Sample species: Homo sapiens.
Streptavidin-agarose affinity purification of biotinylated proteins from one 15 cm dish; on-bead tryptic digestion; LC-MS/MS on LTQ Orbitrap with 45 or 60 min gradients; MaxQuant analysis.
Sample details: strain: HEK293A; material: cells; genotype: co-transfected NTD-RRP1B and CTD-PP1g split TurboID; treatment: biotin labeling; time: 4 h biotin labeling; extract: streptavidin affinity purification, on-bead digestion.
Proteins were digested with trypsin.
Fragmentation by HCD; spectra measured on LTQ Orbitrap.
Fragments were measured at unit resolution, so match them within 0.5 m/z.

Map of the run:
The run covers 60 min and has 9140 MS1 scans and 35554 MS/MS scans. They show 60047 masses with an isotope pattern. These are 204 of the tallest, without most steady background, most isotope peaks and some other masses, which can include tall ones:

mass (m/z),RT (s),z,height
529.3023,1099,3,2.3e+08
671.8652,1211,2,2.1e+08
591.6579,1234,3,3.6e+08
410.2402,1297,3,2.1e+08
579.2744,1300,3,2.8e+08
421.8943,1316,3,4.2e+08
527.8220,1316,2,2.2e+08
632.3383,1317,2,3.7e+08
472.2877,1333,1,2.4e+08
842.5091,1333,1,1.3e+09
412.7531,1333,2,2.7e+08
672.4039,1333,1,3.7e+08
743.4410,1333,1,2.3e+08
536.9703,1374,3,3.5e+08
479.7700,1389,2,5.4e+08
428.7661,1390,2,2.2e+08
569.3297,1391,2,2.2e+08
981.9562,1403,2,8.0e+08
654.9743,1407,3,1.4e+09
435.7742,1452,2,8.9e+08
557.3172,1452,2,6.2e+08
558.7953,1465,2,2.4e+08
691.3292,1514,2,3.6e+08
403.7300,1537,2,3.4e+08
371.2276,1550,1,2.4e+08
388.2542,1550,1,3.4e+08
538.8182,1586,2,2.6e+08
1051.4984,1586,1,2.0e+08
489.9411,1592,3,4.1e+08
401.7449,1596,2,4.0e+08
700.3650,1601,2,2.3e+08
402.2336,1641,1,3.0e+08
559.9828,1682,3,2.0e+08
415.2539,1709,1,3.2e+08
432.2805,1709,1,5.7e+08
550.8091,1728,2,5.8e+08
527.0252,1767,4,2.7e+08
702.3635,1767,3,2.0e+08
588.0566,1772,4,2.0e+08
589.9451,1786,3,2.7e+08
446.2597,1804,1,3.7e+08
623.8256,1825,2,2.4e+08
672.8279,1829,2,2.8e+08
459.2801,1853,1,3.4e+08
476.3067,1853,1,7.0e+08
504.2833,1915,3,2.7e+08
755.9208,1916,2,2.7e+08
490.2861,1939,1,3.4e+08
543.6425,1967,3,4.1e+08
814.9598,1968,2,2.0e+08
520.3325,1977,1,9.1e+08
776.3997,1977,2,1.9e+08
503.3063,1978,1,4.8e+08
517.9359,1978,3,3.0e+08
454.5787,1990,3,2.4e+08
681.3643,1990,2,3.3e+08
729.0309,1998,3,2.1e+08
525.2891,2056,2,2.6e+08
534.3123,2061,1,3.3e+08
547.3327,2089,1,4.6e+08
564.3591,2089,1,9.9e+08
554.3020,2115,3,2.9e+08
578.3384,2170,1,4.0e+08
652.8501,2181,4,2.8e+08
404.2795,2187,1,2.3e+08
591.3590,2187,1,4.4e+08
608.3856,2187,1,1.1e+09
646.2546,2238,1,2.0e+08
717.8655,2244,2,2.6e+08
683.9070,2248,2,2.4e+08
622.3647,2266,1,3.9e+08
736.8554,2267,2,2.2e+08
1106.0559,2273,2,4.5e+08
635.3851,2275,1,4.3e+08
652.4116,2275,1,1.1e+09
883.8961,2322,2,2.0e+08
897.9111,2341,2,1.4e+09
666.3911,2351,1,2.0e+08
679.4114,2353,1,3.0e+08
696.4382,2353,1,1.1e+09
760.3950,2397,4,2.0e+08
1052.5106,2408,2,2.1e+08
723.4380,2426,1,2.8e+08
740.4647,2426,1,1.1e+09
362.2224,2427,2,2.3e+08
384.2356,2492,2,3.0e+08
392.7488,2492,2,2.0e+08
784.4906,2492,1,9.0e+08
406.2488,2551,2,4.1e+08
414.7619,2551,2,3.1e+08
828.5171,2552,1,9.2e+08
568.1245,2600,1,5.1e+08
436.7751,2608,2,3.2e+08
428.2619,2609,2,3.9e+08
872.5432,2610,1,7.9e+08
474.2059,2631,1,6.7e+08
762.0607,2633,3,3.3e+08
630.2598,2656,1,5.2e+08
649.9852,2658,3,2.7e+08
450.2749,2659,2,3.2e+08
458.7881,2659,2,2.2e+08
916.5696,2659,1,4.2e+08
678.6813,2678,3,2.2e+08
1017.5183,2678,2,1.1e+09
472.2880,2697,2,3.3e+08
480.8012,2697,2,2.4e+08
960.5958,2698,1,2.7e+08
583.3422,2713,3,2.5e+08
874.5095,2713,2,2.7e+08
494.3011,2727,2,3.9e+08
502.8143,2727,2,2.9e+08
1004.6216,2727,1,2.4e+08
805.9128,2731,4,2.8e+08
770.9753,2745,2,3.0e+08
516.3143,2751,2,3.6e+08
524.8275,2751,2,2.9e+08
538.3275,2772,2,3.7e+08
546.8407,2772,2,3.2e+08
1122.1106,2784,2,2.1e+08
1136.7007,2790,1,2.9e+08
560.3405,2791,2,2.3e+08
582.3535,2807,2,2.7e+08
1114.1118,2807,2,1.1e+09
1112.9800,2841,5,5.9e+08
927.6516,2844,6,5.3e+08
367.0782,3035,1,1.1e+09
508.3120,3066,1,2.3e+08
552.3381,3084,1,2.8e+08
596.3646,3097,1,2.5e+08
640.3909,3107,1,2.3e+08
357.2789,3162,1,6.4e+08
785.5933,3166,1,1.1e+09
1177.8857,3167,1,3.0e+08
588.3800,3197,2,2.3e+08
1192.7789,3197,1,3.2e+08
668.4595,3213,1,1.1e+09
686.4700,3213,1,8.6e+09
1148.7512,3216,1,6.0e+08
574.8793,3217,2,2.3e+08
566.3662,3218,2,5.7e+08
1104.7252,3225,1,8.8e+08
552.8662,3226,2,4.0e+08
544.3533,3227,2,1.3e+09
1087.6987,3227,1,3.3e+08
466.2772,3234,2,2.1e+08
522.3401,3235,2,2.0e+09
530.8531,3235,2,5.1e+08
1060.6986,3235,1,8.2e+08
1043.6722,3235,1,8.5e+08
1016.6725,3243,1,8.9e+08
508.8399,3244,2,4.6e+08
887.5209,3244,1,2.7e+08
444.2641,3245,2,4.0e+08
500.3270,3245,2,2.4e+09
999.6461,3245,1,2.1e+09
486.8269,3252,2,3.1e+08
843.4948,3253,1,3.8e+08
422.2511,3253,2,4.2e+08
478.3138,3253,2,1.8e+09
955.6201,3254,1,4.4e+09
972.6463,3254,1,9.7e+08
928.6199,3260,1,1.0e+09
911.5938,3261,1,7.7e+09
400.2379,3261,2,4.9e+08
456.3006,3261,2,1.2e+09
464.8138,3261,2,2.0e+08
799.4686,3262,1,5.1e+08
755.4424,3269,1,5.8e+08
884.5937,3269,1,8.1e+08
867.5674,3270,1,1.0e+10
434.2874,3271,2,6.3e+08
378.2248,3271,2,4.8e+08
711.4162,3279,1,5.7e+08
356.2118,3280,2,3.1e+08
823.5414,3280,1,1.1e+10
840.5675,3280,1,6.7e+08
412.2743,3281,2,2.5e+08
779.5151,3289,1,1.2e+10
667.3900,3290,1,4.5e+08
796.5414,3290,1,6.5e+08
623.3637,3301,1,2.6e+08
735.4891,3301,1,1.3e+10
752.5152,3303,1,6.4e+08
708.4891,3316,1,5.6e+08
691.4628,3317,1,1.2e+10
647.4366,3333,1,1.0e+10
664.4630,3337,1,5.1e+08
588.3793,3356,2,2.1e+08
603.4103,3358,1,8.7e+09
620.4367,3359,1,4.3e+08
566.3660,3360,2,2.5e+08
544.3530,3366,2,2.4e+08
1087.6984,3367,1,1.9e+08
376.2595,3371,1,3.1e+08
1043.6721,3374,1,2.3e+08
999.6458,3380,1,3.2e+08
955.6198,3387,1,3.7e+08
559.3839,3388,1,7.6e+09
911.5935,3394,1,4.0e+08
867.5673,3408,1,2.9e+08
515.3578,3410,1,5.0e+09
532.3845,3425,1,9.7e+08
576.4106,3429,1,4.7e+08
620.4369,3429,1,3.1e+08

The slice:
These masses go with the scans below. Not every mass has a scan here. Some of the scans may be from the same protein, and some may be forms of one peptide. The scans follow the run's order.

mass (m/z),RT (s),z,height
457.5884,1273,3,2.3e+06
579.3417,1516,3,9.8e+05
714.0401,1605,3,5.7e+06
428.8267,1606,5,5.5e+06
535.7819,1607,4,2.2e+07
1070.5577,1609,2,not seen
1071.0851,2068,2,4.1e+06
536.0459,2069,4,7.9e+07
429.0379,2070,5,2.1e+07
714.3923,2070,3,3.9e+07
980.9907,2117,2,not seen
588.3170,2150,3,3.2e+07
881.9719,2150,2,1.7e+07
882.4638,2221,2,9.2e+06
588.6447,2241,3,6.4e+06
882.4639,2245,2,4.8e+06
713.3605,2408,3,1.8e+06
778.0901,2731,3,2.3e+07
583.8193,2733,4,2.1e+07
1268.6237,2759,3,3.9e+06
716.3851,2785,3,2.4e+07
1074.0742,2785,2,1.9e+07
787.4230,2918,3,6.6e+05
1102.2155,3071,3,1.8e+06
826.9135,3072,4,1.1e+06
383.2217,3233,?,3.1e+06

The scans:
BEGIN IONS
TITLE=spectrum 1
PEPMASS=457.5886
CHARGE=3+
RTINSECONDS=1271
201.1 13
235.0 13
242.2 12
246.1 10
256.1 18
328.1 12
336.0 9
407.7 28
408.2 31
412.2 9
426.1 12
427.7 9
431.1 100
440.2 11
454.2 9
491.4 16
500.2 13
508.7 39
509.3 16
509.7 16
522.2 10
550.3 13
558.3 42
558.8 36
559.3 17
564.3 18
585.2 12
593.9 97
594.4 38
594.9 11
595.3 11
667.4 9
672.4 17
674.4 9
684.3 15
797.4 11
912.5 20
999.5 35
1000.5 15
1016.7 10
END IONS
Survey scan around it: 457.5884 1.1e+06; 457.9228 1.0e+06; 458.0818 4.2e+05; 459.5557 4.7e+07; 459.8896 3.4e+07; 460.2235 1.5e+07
Plausible peptides:
* ALAVSDLNRAGQR [probable]
Source protein: Pyruvate carboxylase, mitochondrial (PC, P11498)
Peak assignments: b3+ (256.1), b7++ (336.0), y7++ (408.2), y4+ (431.1), y9++ (508.7), y10++ (558.3), y11++ (593.9), y9+ (1016.7)

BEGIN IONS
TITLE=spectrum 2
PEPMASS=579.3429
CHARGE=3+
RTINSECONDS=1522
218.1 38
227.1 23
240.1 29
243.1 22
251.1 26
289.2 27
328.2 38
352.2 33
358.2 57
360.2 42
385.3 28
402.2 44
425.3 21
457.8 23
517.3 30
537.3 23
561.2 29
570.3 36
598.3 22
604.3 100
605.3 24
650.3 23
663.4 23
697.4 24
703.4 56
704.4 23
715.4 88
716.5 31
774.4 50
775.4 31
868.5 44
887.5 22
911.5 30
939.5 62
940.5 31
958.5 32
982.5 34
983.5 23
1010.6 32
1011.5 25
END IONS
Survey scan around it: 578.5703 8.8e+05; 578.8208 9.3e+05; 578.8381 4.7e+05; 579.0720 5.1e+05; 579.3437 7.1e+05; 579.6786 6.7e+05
Plausible peptides:
* GKTLHIKALAVSDLNR [confident]
Source protein: Pyruvate carboxylase, mitochondrial (PC, P11498)
Peak assignments: y2+ (289.2), y6++ (352.2), y3-NH3+ (385.3), y3+ (402.2), b8++ (425.3), y4+ (517.3), b5+ (537.3), y5+ (604.3), y5+ iso1 (605.3), b6+ (650.3), y6+ (703.4), y6+ iso1 (704.4), b14-H2O++ (715.4), y7+ (774.4), y7+ iso1 (775.4), y8+ (887.5), y9+ (958.5)

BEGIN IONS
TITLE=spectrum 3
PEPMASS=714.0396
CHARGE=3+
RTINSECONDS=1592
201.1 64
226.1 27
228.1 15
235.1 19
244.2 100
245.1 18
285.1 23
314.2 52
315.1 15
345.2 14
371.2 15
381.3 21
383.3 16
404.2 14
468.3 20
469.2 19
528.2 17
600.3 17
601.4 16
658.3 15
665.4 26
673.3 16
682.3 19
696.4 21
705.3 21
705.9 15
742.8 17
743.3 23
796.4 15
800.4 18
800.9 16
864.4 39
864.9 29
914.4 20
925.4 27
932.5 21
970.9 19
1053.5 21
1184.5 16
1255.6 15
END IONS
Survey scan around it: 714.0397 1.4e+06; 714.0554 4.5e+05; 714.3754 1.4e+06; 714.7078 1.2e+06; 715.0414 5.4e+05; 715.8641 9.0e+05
Plausible peptides:
* SILVKDTQAMKEMHFHPK [confident]
Source protein: Pyruvate carboxylase, mitochondrial (PC, P11498)
Peak assignments: b2+ (201.1), y2-H2O+ (226.1), y2+ (244.2), b3+ (314.2), y3+ (381.3), y4+ (528.2), y5+ (665.4), b12++ (673.3), y12++ (743.3), y6+ (796.4), y13++ (800.4), y14++ (864.4), y15++ (914.4), y7+ (925.4), y16++ (970.9), y8+ (1053.5), y9+ (1184.5), y10+ (1255.6)

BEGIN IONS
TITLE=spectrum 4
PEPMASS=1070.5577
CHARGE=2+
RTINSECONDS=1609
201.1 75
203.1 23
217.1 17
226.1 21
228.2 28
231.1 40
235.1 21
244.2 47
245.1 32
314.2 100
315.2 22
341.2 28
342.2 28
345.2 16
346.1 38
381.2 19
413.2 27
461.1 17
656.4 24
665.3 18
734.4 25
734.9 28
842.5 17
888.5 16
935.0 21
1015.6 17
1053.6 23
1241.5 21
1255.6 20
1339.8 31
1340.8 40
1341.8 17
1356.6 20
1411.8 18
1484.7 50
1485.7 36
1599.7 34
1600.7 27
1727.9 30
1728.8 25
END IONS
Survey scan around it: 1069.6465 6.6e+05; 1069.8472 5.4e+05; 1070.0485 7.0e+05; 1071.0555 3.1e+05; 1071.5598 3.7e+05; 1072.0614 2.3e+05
Same neutral mass as scan 3, at another charge and at about the same time. Shared peaks include scan 3's b2+, b3+, y2+, y3+, y5+, y8+ and y10+.
Plausible peptides:
* SILVKDTQAMKEMHFHPK [confident]
Source protein: Pyruvate carboxylase, mitochondrial (PC, P11498)
Peak assignments: b2+ (201.1), y2-H2O+ (226.1), y2+ (244.2), b3+ (314.2), y3+ (381.2), b4+ (413.2), b6+ (656.4), y5+ (665.3), y8+ (1053.6), y10+ (1255.6), y12+ (1484.7), y12+ iso1 (1485.7), y13+ (1599.7), y13+ iso1 (1600.7), y14+ (1727.9), y14+ iso1 (1728.8)

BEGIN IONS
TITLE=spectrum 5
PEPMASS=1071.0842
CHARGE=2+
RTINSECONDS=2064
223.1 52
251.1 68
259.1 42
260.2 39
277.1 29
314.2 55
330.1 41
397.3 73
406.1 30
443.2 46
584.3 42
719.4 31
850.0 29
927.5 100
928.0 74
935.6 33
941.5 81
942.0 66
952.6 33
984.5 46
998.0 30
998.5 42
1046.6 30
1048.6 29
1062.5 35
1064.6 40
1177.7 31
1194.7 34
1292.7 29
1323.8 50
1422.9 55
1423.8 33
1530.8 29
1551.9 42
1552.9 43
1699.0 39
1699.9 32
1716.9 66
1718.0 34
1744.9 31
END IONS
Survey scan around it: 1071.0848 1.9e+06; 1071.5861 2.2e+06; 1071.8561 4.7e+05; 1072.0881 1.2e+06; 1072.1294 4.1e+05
Plausible peptides:
* IAEEFEVELERGKTLHIK [confident]
Source protein: Pyruvate carboxylase, mitochondrial (PC, P11498)
Peak assignments: b3+ (314.2), y3+ (397.3), b4+ (443.2), b6+ (719.4), y14++ (850.0), b16++ (941.5), y8+ (952.6), b17++ (998.0), p-H2O++ (1062.5), y10+ (1194.7), y11+ (1323.8), y12+ (1422.9), y12+ iso1 (1423.8), b13+ (1530.8), y13+ (1551.9), y13+ iso1 (1552.9), y14+ (1699.0), y14+ iso1 (1699.9), b15+ (1744.9)

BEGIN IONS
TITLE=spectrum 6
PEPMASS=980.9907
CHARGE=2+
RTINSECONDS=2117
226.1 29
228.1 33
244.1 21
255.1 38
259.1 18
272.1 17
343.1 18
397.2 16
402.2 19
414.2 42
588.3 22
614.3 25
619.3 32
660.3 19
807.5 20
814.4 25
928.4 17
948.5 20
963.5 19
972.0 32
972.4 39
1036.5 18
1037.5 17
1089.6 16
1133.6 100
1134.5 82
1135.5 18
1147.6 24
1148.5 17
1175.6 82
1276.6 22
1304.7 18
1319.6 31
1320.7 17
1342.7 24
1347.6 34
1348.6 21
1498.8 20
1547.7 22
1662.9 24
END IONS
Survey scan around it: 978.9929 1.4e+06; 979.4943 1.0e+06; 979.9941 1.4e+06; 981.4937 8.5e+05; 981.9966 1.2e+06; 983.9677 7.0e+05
Plausible peptides:
* GLSRAEAEAQAEELSFPR [probable]
Source protein: Pyruvate carboxylase, mitochondrial (PC, P11498)
Peak assignments: y2-NH3+ (255.1), y2+ (272.1), b4-NH3+ (397.2), y3-NH3+ (402.2), b4+ (414.2), b6+ (614.3), y5+ (619.3), b8+ (814.4), y8+ (948.5), p-H2O++ (972.4), y10+ (1147.6), y10+ iso1 (1148.5), y11+ (1276.6), b13+ (1342.7), y12+ (1347.6), y12+ iso1 (1348.6), y14+ (1547.7)

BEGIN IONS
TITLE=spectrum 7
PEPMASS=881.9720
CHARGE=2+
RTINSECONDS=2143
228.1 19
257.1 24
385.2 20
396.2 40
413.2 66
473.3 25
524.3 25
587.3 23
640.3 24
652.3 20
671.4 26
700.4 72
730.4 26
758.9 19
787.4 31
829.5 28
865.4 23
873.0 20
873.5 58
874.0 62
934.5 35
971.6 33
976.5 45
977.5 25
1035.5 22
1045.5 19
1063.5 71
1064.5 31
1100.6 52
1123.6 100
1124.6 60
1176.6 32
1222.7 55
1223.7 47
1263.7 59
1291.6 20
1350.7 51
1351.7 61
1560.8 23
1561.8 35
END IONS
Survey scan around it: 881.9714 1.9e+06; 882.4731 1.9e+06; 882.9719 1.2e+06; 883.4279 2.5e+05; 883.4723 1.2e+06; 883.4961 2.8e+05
Plausible peptides:
* AGQRQVFFELNGQLR [confident]
Source protein: Pyruvate carboxylase, mitochondrial (PC, P11498)
Peak assignments: b3+ (257.1), a4+ (385.2), b4-NH3+ (396.2), b4+ (413.2), y4+ (473.3), b5-NH3+ (524.3), y5+ (587.3), b6+ (640.3), y6+ (700.4), b7+ (787.4), y7+ (829.5), p-H2O++ (873.0), b8+ (934.5), y8+ (976.5), y8+ iso1 (977.5), a9+ (1035.5), b9-H2O+ (1045.5), b9+ (1063.5), b9+ iso1 (1064.5), y9+ (1123.6), y9+ iso1 (1124.6), b10+ (1176.6), y10+ (1222.7), y10+ iso1 (1223.7), y11+ (1350.7), a14+ (1560.8)

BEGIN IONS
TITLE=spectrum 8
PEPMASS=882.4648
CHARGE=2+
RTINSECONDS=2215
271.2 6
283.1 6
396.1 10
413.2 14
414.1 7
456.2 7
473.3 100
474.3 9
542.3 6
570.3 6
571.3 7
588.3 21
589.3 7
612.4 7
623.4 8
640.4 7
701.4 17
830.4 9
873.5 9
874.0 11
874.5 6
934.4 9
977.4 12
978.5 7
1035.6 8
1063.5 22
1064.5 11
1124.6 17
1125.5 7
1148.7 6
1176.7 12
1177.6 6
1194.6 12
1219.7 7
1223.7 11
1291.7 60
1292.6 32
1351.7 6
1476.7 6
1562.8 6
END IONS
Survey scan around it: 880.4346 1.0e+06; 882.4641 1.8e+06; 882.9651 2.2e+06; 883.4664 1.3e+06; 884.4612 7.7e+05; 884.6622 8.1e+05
Against scan 7, the neutral mass is about 0.99 Da heavier. Recurring here: scan 7's b4+, b6+, b8+, b9+, b10+ and y4+.
Plausible peptides:
* AGQRQVFFELN[Deamidated]GQLR [confident]
Source protein: Pyruvate carboxylase, mitochondrial (PC, P11498)
Peak assignments: y2-NH3+ (271.2), b4-NH3+ (396.1), b4+ (413.2), y4-NH3+ (456.2), y4+ (473.3), y4+ iso1 (474.3), y5-H2O+ (570.3), y5-NH3+ (571.3), y5+ (588.3), y5+ iso1 (589.3), b6-NH3+ (623.4), b6+ (640.4), y6+ (701.4), y7+ (830.4), p-H2O++ (873.5), b8+ (934.4), y8+ (977.4), y8+ iso1 (978.5), a9+ (1035.6), b9+ (1063.5), b9+ iso1 (1064.5), y9+ (1124.6), y9+ iso1 (1125.5), a10+ (1148.7), b10+ (1176.7), b10+ iso1 (1177.6), y10+ (1223.7), b11+ (1291.7), b11+ iso1 (1292.6), y11+ (1351.7), b13+ (1476.7)

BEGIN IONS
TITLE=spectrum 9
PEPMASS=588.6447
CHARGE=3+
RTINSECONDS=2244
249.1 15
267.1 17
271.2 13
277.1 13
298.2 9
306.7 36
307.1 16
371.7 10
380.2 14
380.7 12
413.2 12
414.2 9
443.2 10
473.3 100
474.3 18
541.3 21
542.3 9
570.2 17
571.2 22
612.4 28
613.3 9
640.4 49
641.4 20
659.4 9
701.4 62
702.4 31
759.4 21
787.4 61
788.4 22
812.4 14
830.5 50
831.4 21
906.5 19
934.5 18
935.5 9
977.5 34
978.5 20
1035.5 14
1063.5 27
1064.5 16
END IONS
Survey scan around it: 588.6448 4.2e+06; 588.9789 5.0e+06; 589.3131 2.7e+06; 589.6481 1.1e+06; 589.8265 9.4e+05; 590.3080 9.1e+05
The same neutral mass as scan 8, in a different charge state and at about the same time. Shared peaks include that scan's b4+, b6+, b8+, b9+, y4+, y6+, y7+ and y8+.
Plausible peptides:
* AGQRQVFFELN[Deamidated]GQLR [probable]
Source protein: Pyruvate carboxylase, mitochondrial (PC, P11498)
Peak assignments: y2-NH3+ or b5++ (271.2), b4+ (413.2), y4+ (473.3), y4+ iso1 (474.3), b5+ (541.3), b5+ iso1 (542.3), y5-H2O+ (570.2), y5-NH3+ (571.2), y10++ or a6+ (612.4), b6+ (640.4), b6+ iso1 (641.4), y6+ (701.4), y6+ iso1 (702.4), b7+ (787.4), b7+ iso1 (788.4), y7-H2O+ (812.4), y7+ (830.5), y7+ iso1 (831.4), b8+ (934.5), b8+ iso1 (935.5), y8+ (977.5), y8+ iso1 (978.5), b9+ (1063.5), b9+ iso1 (1064.5)

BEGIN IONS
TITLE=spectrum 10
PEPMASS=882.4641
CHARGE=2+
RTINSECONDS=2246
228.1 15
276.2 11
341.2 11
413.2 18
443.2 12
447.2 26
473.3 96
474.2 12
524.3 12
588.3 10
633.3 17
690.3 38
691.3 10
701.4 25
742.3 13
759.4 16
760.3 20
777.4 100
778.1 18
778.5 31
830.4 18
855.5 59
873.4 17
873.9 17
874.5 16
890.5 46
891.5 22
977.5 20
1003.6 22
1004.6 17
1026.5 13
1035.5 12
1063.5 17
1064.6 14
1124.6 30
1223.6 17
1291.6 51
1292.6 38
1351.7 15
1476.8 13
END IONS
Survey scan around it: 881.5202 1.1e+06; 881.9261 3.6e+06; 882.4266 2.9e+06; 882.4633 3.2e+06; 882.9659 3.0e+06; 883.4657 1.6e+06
Same neutral mass as scan 9, at another charge and at about the same time. Recurring here: that scan's b4+, b9+, y4+, y6+, y7+ and y8+.
Plausible peptides:
* AGQRQVFFELN[Deamidated]GQLR [confident]
Source protein: Pyruvate carboxylase, mitochondrial (PC, P11498)
Peak assignments: b4+ (413.2), y4+ (473.3), y4+ iso1 (474.2), b5-NH3+ (524.3), y5+ (588.3), y6+ (701.4), a7+ (759.4), y7+ (830.4), p-H2O++ (873.4), y8+ (977.5), b9+ (1063.5), b9+ iso1 (1064.6), y9+ (1124.6), y10+ (1223.6), b11+ (1291.6), b11+ iso1 (1292.6), y11+ (1351.7), b13+ (1476.8)

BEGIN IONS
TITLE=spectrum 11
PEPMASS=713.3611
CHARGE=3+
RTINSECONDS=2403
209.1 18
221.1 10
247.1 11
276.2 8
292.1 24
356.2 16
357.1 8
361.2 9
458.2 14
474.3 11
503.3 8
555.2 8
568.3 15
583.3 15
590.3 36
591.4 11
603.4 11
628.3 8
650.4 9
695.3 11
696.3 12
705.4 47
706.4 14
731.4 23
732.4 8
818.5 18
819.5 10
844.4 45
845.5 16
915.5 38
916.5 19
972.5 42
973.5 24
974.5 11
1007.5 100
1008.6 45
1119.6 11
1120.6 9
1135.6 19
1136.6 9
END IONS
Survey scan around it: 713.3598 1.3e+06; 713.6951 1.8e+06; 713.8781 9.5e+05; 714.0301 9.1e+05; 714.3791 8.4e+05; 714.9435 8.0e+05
Plausible peptides:
* AHFKDFTATFGPLDSLNTR [confident]
Source protein: Pyruvate carboxylase, mitochondrial (PC, P11498)
Peak assignments: b2+ (209.1), y2+ (276.2), b3+ (356.2), y8++ (458.2), y4+ (503.3), y5+ (590.3), y5+ iso1 (591.4), b11-H2O++ (603.4), y6+ (705.4), y6+ iso1 (706.4), y7+ (818.5), y7+ iso1 (819.5), y8+ (915.5), y8+ iso1 (916.5), y9+ (972.5), y9+ iso1 (973.5), y10+ (1119.6), y10+ iso1 (1120.6)

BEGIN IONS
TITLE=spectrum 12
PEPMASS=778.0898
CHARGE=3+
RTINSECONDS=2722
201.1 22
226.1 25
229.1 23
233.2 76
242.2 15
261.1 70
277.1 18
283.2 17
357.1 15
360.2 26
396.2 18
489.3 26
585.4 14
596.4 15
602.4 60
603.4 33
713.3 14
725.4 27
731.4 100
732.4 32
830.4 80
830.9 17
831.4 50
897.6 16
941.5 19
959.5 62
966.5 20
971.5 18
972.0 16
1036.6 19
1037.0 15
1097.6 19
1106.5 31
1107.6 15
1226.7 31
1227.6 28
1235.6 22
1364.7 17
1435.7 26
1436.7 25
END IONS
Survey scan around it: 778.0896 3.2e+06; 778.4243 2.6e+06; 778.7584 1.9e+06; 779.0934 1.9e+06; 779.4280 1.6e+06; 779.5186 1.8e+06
Plausible peptides:
* LFLQGPKIAEEFEVELERGK [confident]
Source protein: Pyruvate carboxylase, mitochondrial (PC, P11498)
Peak assignments: a2+ (233.2), b2+ (261.1), y3+ (360.2), y4+ (489.3), y5-NH3+ (585.4), y5+ (602.4), y6+ (731.4), y6+ iso1 (732.4), y7+ (830.4), b8+ (897.6), y8-H2O+ (941.5), y8+ (959.5), y18++ (1036.6), b10+ (1097.6), y9+ (1106.5), y9+ iso1 (1107.6), b11+ (1226.7), b11+ iso1 (1227.6), y10+ (1235.6), y11+ (1364.7), y12+ (1435.7), y12+ iso1 (1436.7)

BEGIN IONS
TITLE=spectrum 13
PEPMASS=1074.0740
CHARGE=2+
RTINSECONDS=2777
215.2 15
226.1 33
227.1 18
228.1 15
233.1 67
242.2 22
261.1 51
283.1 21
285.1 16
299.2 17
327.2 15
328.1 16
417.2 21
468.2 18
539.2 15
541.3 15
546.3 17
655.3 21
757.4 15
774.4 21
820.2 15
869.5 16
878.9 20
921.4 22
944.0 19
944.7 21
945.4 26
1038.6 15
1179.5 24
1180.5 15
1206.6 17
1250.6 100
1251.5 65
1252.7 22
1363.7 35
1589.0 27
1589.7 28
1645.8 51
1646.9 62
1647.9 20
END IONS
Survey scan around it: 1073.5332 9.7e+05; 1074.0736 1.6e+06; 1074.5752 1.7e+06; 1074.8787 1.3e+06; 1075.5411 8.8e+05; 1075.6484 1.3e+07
Against scan 12, this peptide measures about 185.11 Da lighter. The peaks in common include scan 12's b2+. Shifted by that mass: scan 12's y5+ to 417.2 (y3+ here), y6+ to 546.3 (y4+ here), y8+ to 774.4 (y6+ here), y9+ to 921.4 (y7+ here), y11+ to 1179.5 (y9+ here).
Plausible peptides:
* LFLQGPKIAEEFEVELER [confident]
Source protein: Pyruvate carboxylase, mitochondrial (PC, P11498)
Peak assignments: a2+ (233.1), b2+ (261.1), y3+ (417.2), b5-H2O+ (541.3), y4+ (546.3), y6-NH3+ (757.4), y6+ (774.4), a8+ (869.5), y7+ (921.4), y16++ (944.0), y9+ (1179.5), y9+ iso1 (1180.5), y10+ (1250.6), y10+ iso1 (1251.5), y11+ (1363.7), y13+ (1589.0), y14+ (1645.8), y14+ iso1 (1646.9)

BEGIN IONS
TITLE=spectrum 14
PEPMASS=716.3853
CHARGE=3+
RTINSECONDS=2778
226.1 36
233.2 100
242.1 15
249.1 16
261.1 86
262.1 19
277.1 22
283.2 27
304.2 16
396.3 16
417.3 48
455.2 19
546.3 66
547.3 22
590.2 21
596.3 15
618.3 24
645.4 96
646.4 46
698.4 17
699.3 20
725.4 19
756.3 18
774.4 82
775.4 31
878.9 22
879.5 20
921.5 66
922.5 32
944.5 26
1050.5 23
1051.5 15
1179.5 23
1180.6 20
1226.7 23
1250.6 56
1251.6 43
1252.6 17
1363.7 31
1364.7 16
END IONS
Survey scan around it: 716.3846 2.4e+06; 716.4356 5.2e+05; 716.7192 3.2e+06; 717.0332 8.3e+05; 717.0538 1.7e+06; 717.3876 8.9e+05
Same neutral mass as scan 13, at another charge and at about the same time. The peaks in common include that scan's b2+, y3+, y4+, y6+, y7+, y9+, y10+ and y11+.
Plausible peptides:
* LFLQGPKIAEEFEVELER [confident]
Source protein: Pyruvate carboxylase, mitochondrial (PC, P11498)
Peak assignments: a2+ (233.2), b2+ (261.1), y2+ (304.2), y3+ (417.3), y4+ (546.3), y4+ iso1 (547.3), y9++ (590.2), y5+ (645.4), y5+ iso1 (646.4), y6-H2O+ (756.3), y6+ (774.4), y6+ iso1 (775.4), y15-NH3++ or y15-H2O++ (878.9), y7+ (921.5), y8+ (1050.5), y8+ iso1 (1051.5), y9+ (1179.5), y9+ iso1 (1180.6), b11+ (1226.7), y10+ (1250.6), y10+ iso1 (1251.6), y11+ (1363.7), y11+ iso1 (1364.7)

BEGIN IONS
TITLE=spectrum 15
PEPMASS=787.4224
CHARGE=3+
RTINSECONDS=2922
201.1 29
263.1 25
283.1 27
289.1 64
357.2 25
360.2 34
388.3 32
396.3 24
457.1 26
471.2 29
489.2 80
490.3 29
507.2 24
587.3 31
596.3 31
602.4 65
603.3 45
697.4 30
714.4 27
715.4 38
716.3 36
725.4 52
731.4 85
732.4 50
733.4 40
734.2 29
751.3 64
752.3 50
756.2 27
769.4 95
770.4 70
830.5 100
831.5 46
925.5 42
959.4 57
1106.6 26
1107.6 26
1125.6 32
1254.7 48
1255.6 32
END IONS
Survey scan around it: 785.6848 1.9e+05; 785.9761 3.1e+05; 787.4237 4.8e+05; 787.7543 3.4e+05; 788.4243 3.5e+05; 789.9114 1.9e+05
Compared with scan 12, the neutral mass is about 28.00 Da heavier. Shared peaks include that scan's y3+, y4+, y5+, y6+, y7+, y8+ and y9+. Shifted by that mass: that scan's b2+ to 289.1, b8+ to 925.5, b10+ to 1125.6, b11+ to 1254.7.
Plausible peptides:
* [Formyl]-LFLQGPKIAEEFEVELERGK [probable]
Source protein: Pyruvate carboxylase, mitochondrial (PC, P11498)
Peak assignments: b2+ (289.1), y3+ (360.2), y4-H2O+ (471.2), y4+ (489.2), y4+ iso1 (490.3), b5+ (587.3), y5+ (602.4), y6-NH3+ (714.4), y6+ (731.4), y6+ iso1 (732.4), y7+ (830.5), y7+ iso1 (831.5), b8+ (925.5), y8+ (959.4), y9+ (1106.6), b19++ or b10-H2O+ (1107.6), b10+ (1125.6), b11+ (1254.7), b11+ iso1 (1255.6)

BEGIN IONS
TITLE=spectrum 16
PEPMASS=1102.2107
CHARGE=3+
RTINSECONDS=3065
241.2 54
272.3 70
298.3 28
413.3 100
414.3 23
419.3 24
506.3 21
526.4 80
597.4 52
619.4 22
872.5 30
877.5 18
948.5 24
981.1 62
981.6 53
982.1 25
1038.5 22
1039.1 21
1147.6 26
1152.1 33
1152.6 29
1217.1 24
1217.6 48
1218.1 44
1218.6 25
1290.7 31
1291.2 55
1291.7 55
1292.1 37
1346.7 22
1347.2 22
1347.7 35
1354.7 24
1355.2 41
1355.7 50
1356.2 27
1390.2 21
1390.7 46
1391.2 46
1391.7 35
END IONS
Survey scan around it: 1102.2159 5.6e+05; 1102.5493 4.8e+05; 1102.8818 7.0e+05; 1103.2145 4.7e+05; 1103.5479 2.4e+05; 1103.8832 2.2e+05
Against scan 6, the neutral mass is about 1343.64 Da heavier. Shared peaks include scan 6's y2+, y5+, y8+, y10+ and y12+.
Plausible peptides:
* [Formyl]-IVGDLAQFMVQNGLSRAEAEAQAEELSFPR [probable]
Source protein: Pyruvate carboxylase, mitochondrial (PC, P11498)
Peak assignments: b2+ (241.2), y2+ (272.3), b3+ (298.3), b4+ (413.3), b4+ iso1 (414.3), y3+ (419.3), y4+ (506.3), b5+ (526.4), b6+ (597.4), y5+ (619.4), b8+ (872.5), y7+ (877.5), y8+ (948.5), y18++ (981.1), y10+ (1147.6), y22++ (1217.1), y23++ (1290.7), y12+ (1347.7), y24++ (1354.7), y25++ (1390.2)

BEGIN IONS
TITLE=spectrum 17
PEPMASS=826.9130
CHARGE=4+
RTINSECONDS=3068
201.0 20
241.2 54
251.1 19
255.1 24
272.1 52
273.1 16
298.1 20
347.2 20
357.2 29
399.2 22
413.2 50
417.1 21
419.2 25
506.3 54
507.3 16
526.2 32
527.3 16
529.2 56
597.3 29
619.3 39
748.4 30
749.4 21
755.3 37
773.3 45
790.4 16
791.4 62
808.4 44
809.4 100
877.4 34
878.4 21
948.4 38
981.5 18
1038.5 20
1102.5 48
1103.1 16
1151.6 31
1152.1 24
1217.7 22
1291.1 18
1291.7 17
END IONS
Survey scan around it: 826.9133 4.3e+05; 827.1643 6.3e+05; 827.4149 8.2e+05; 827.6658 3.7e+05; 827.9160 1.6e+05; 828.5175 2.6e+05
The same neutral mass as scan 16, in a different charge state and at about the same time. The peaks in common include scan 16's b6+, y2+, y3+, y4+, y5+, y7+, y8+ and y18++.
Plausible peptides:
* [Formyl]-IVGDLAQFMVQNGLSRAEAEAQAEELSFPR [probable]
Source protein: Pyruvate carboxylase, mitochondrial (PC, P11498)
Peak assignments: b2+ (241.2), y2-NH3+ (255.1), y2+ (272.1), b3+ (298.1), b4+ (413.2), y3+ (419.2), y4+ (506.3), y4+ iso1 (507.3), b5+ (526.2), b6+ (597.3), y5+ (619.3), y6+ (748.4), y7+ (877.4), y7+ iso1 (878.4), y8+ (948.4), y18++ (981.5), y19++ (1038.5), b10+ (1102.5), y21++ (1151.6)

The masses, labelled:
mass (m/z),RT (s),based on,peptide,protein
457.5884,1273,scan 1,ALAVSDLNRAGQR,PC
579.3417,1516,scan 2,GKTLHIKALAVSDLNR,PC
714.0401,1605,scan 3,SILVKDTQAMKEMHFHPK,PC
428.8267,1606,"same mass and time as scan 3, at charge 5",SILVKDTQAMKEMHFHPK,PC
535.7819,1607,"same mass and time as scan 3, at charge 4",SILVKDTQAMKEMHFHPK,PC
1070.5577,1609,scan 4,SILVKDTQAMKEMHFHPK,PC
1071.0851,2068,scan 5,IAEEFEVELERGKTLHIK,PC
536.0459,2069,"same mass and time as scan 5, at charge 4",IAEEFEVELERGKTLHIK,PC
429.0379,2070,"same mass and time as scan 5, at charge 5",IAEEFEVELERGKTLHIK,PC
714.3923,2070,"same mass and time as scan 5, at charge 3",IAEEFEVELERGKTLHIK,PC
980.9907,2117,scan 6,GLSRAEAEAQAEELSFPR,PC
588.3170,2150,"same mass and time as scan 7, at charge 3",AGQRQVFFELNGQLR,PC
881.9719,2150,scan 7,AGQRQVFFELNGQLR,PC
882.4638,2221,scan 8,AGQRQVFFELN[Deamidated]GQLR,PC
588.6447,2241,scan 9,AGQRQVFFELN[Deamidated]GQLR,PC
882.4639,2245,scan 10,AGQRQVFFELN[Deamidated]GQLR,PC
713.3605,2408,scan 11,AHFKDFTATFGPLDSLNTR,PC
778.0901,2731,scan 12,LFLQGPKIAEEFEVELERGK,PC
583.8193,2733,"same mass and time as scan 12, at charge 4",LFLQGPKIAEEFEVELERGK,PC
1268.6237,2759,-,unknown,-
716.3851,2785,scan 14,LFLQGPKIAEEFEVELER,PC
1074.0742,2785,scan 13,LFLQGPKIAEEFEVELER,PC
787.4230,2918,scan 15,[Formyl]-LFLQGPKIAEEFEVELERGK,PC
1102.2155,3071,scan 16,[Formyl]-IVGDLAQFMVQNGLSRAEAEAQAEELSFPR,PC
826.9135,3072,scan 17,[Formyl]-IVGDLAQFMVQNGLSRAEAEAQAEELSFPR,PC
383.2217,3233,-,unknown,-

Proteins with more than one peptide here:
- Scans 1, 2, 3, 4, 5, 6, 7, 8, 9, 10, 11, 12, 13, 14, 15, 16 and 17: 10 peptides of Pyruvate carboxylase, mitochondrial (PC, P11498). These scans cover residues 913-942 and 1018-1103 of its 1178 residues.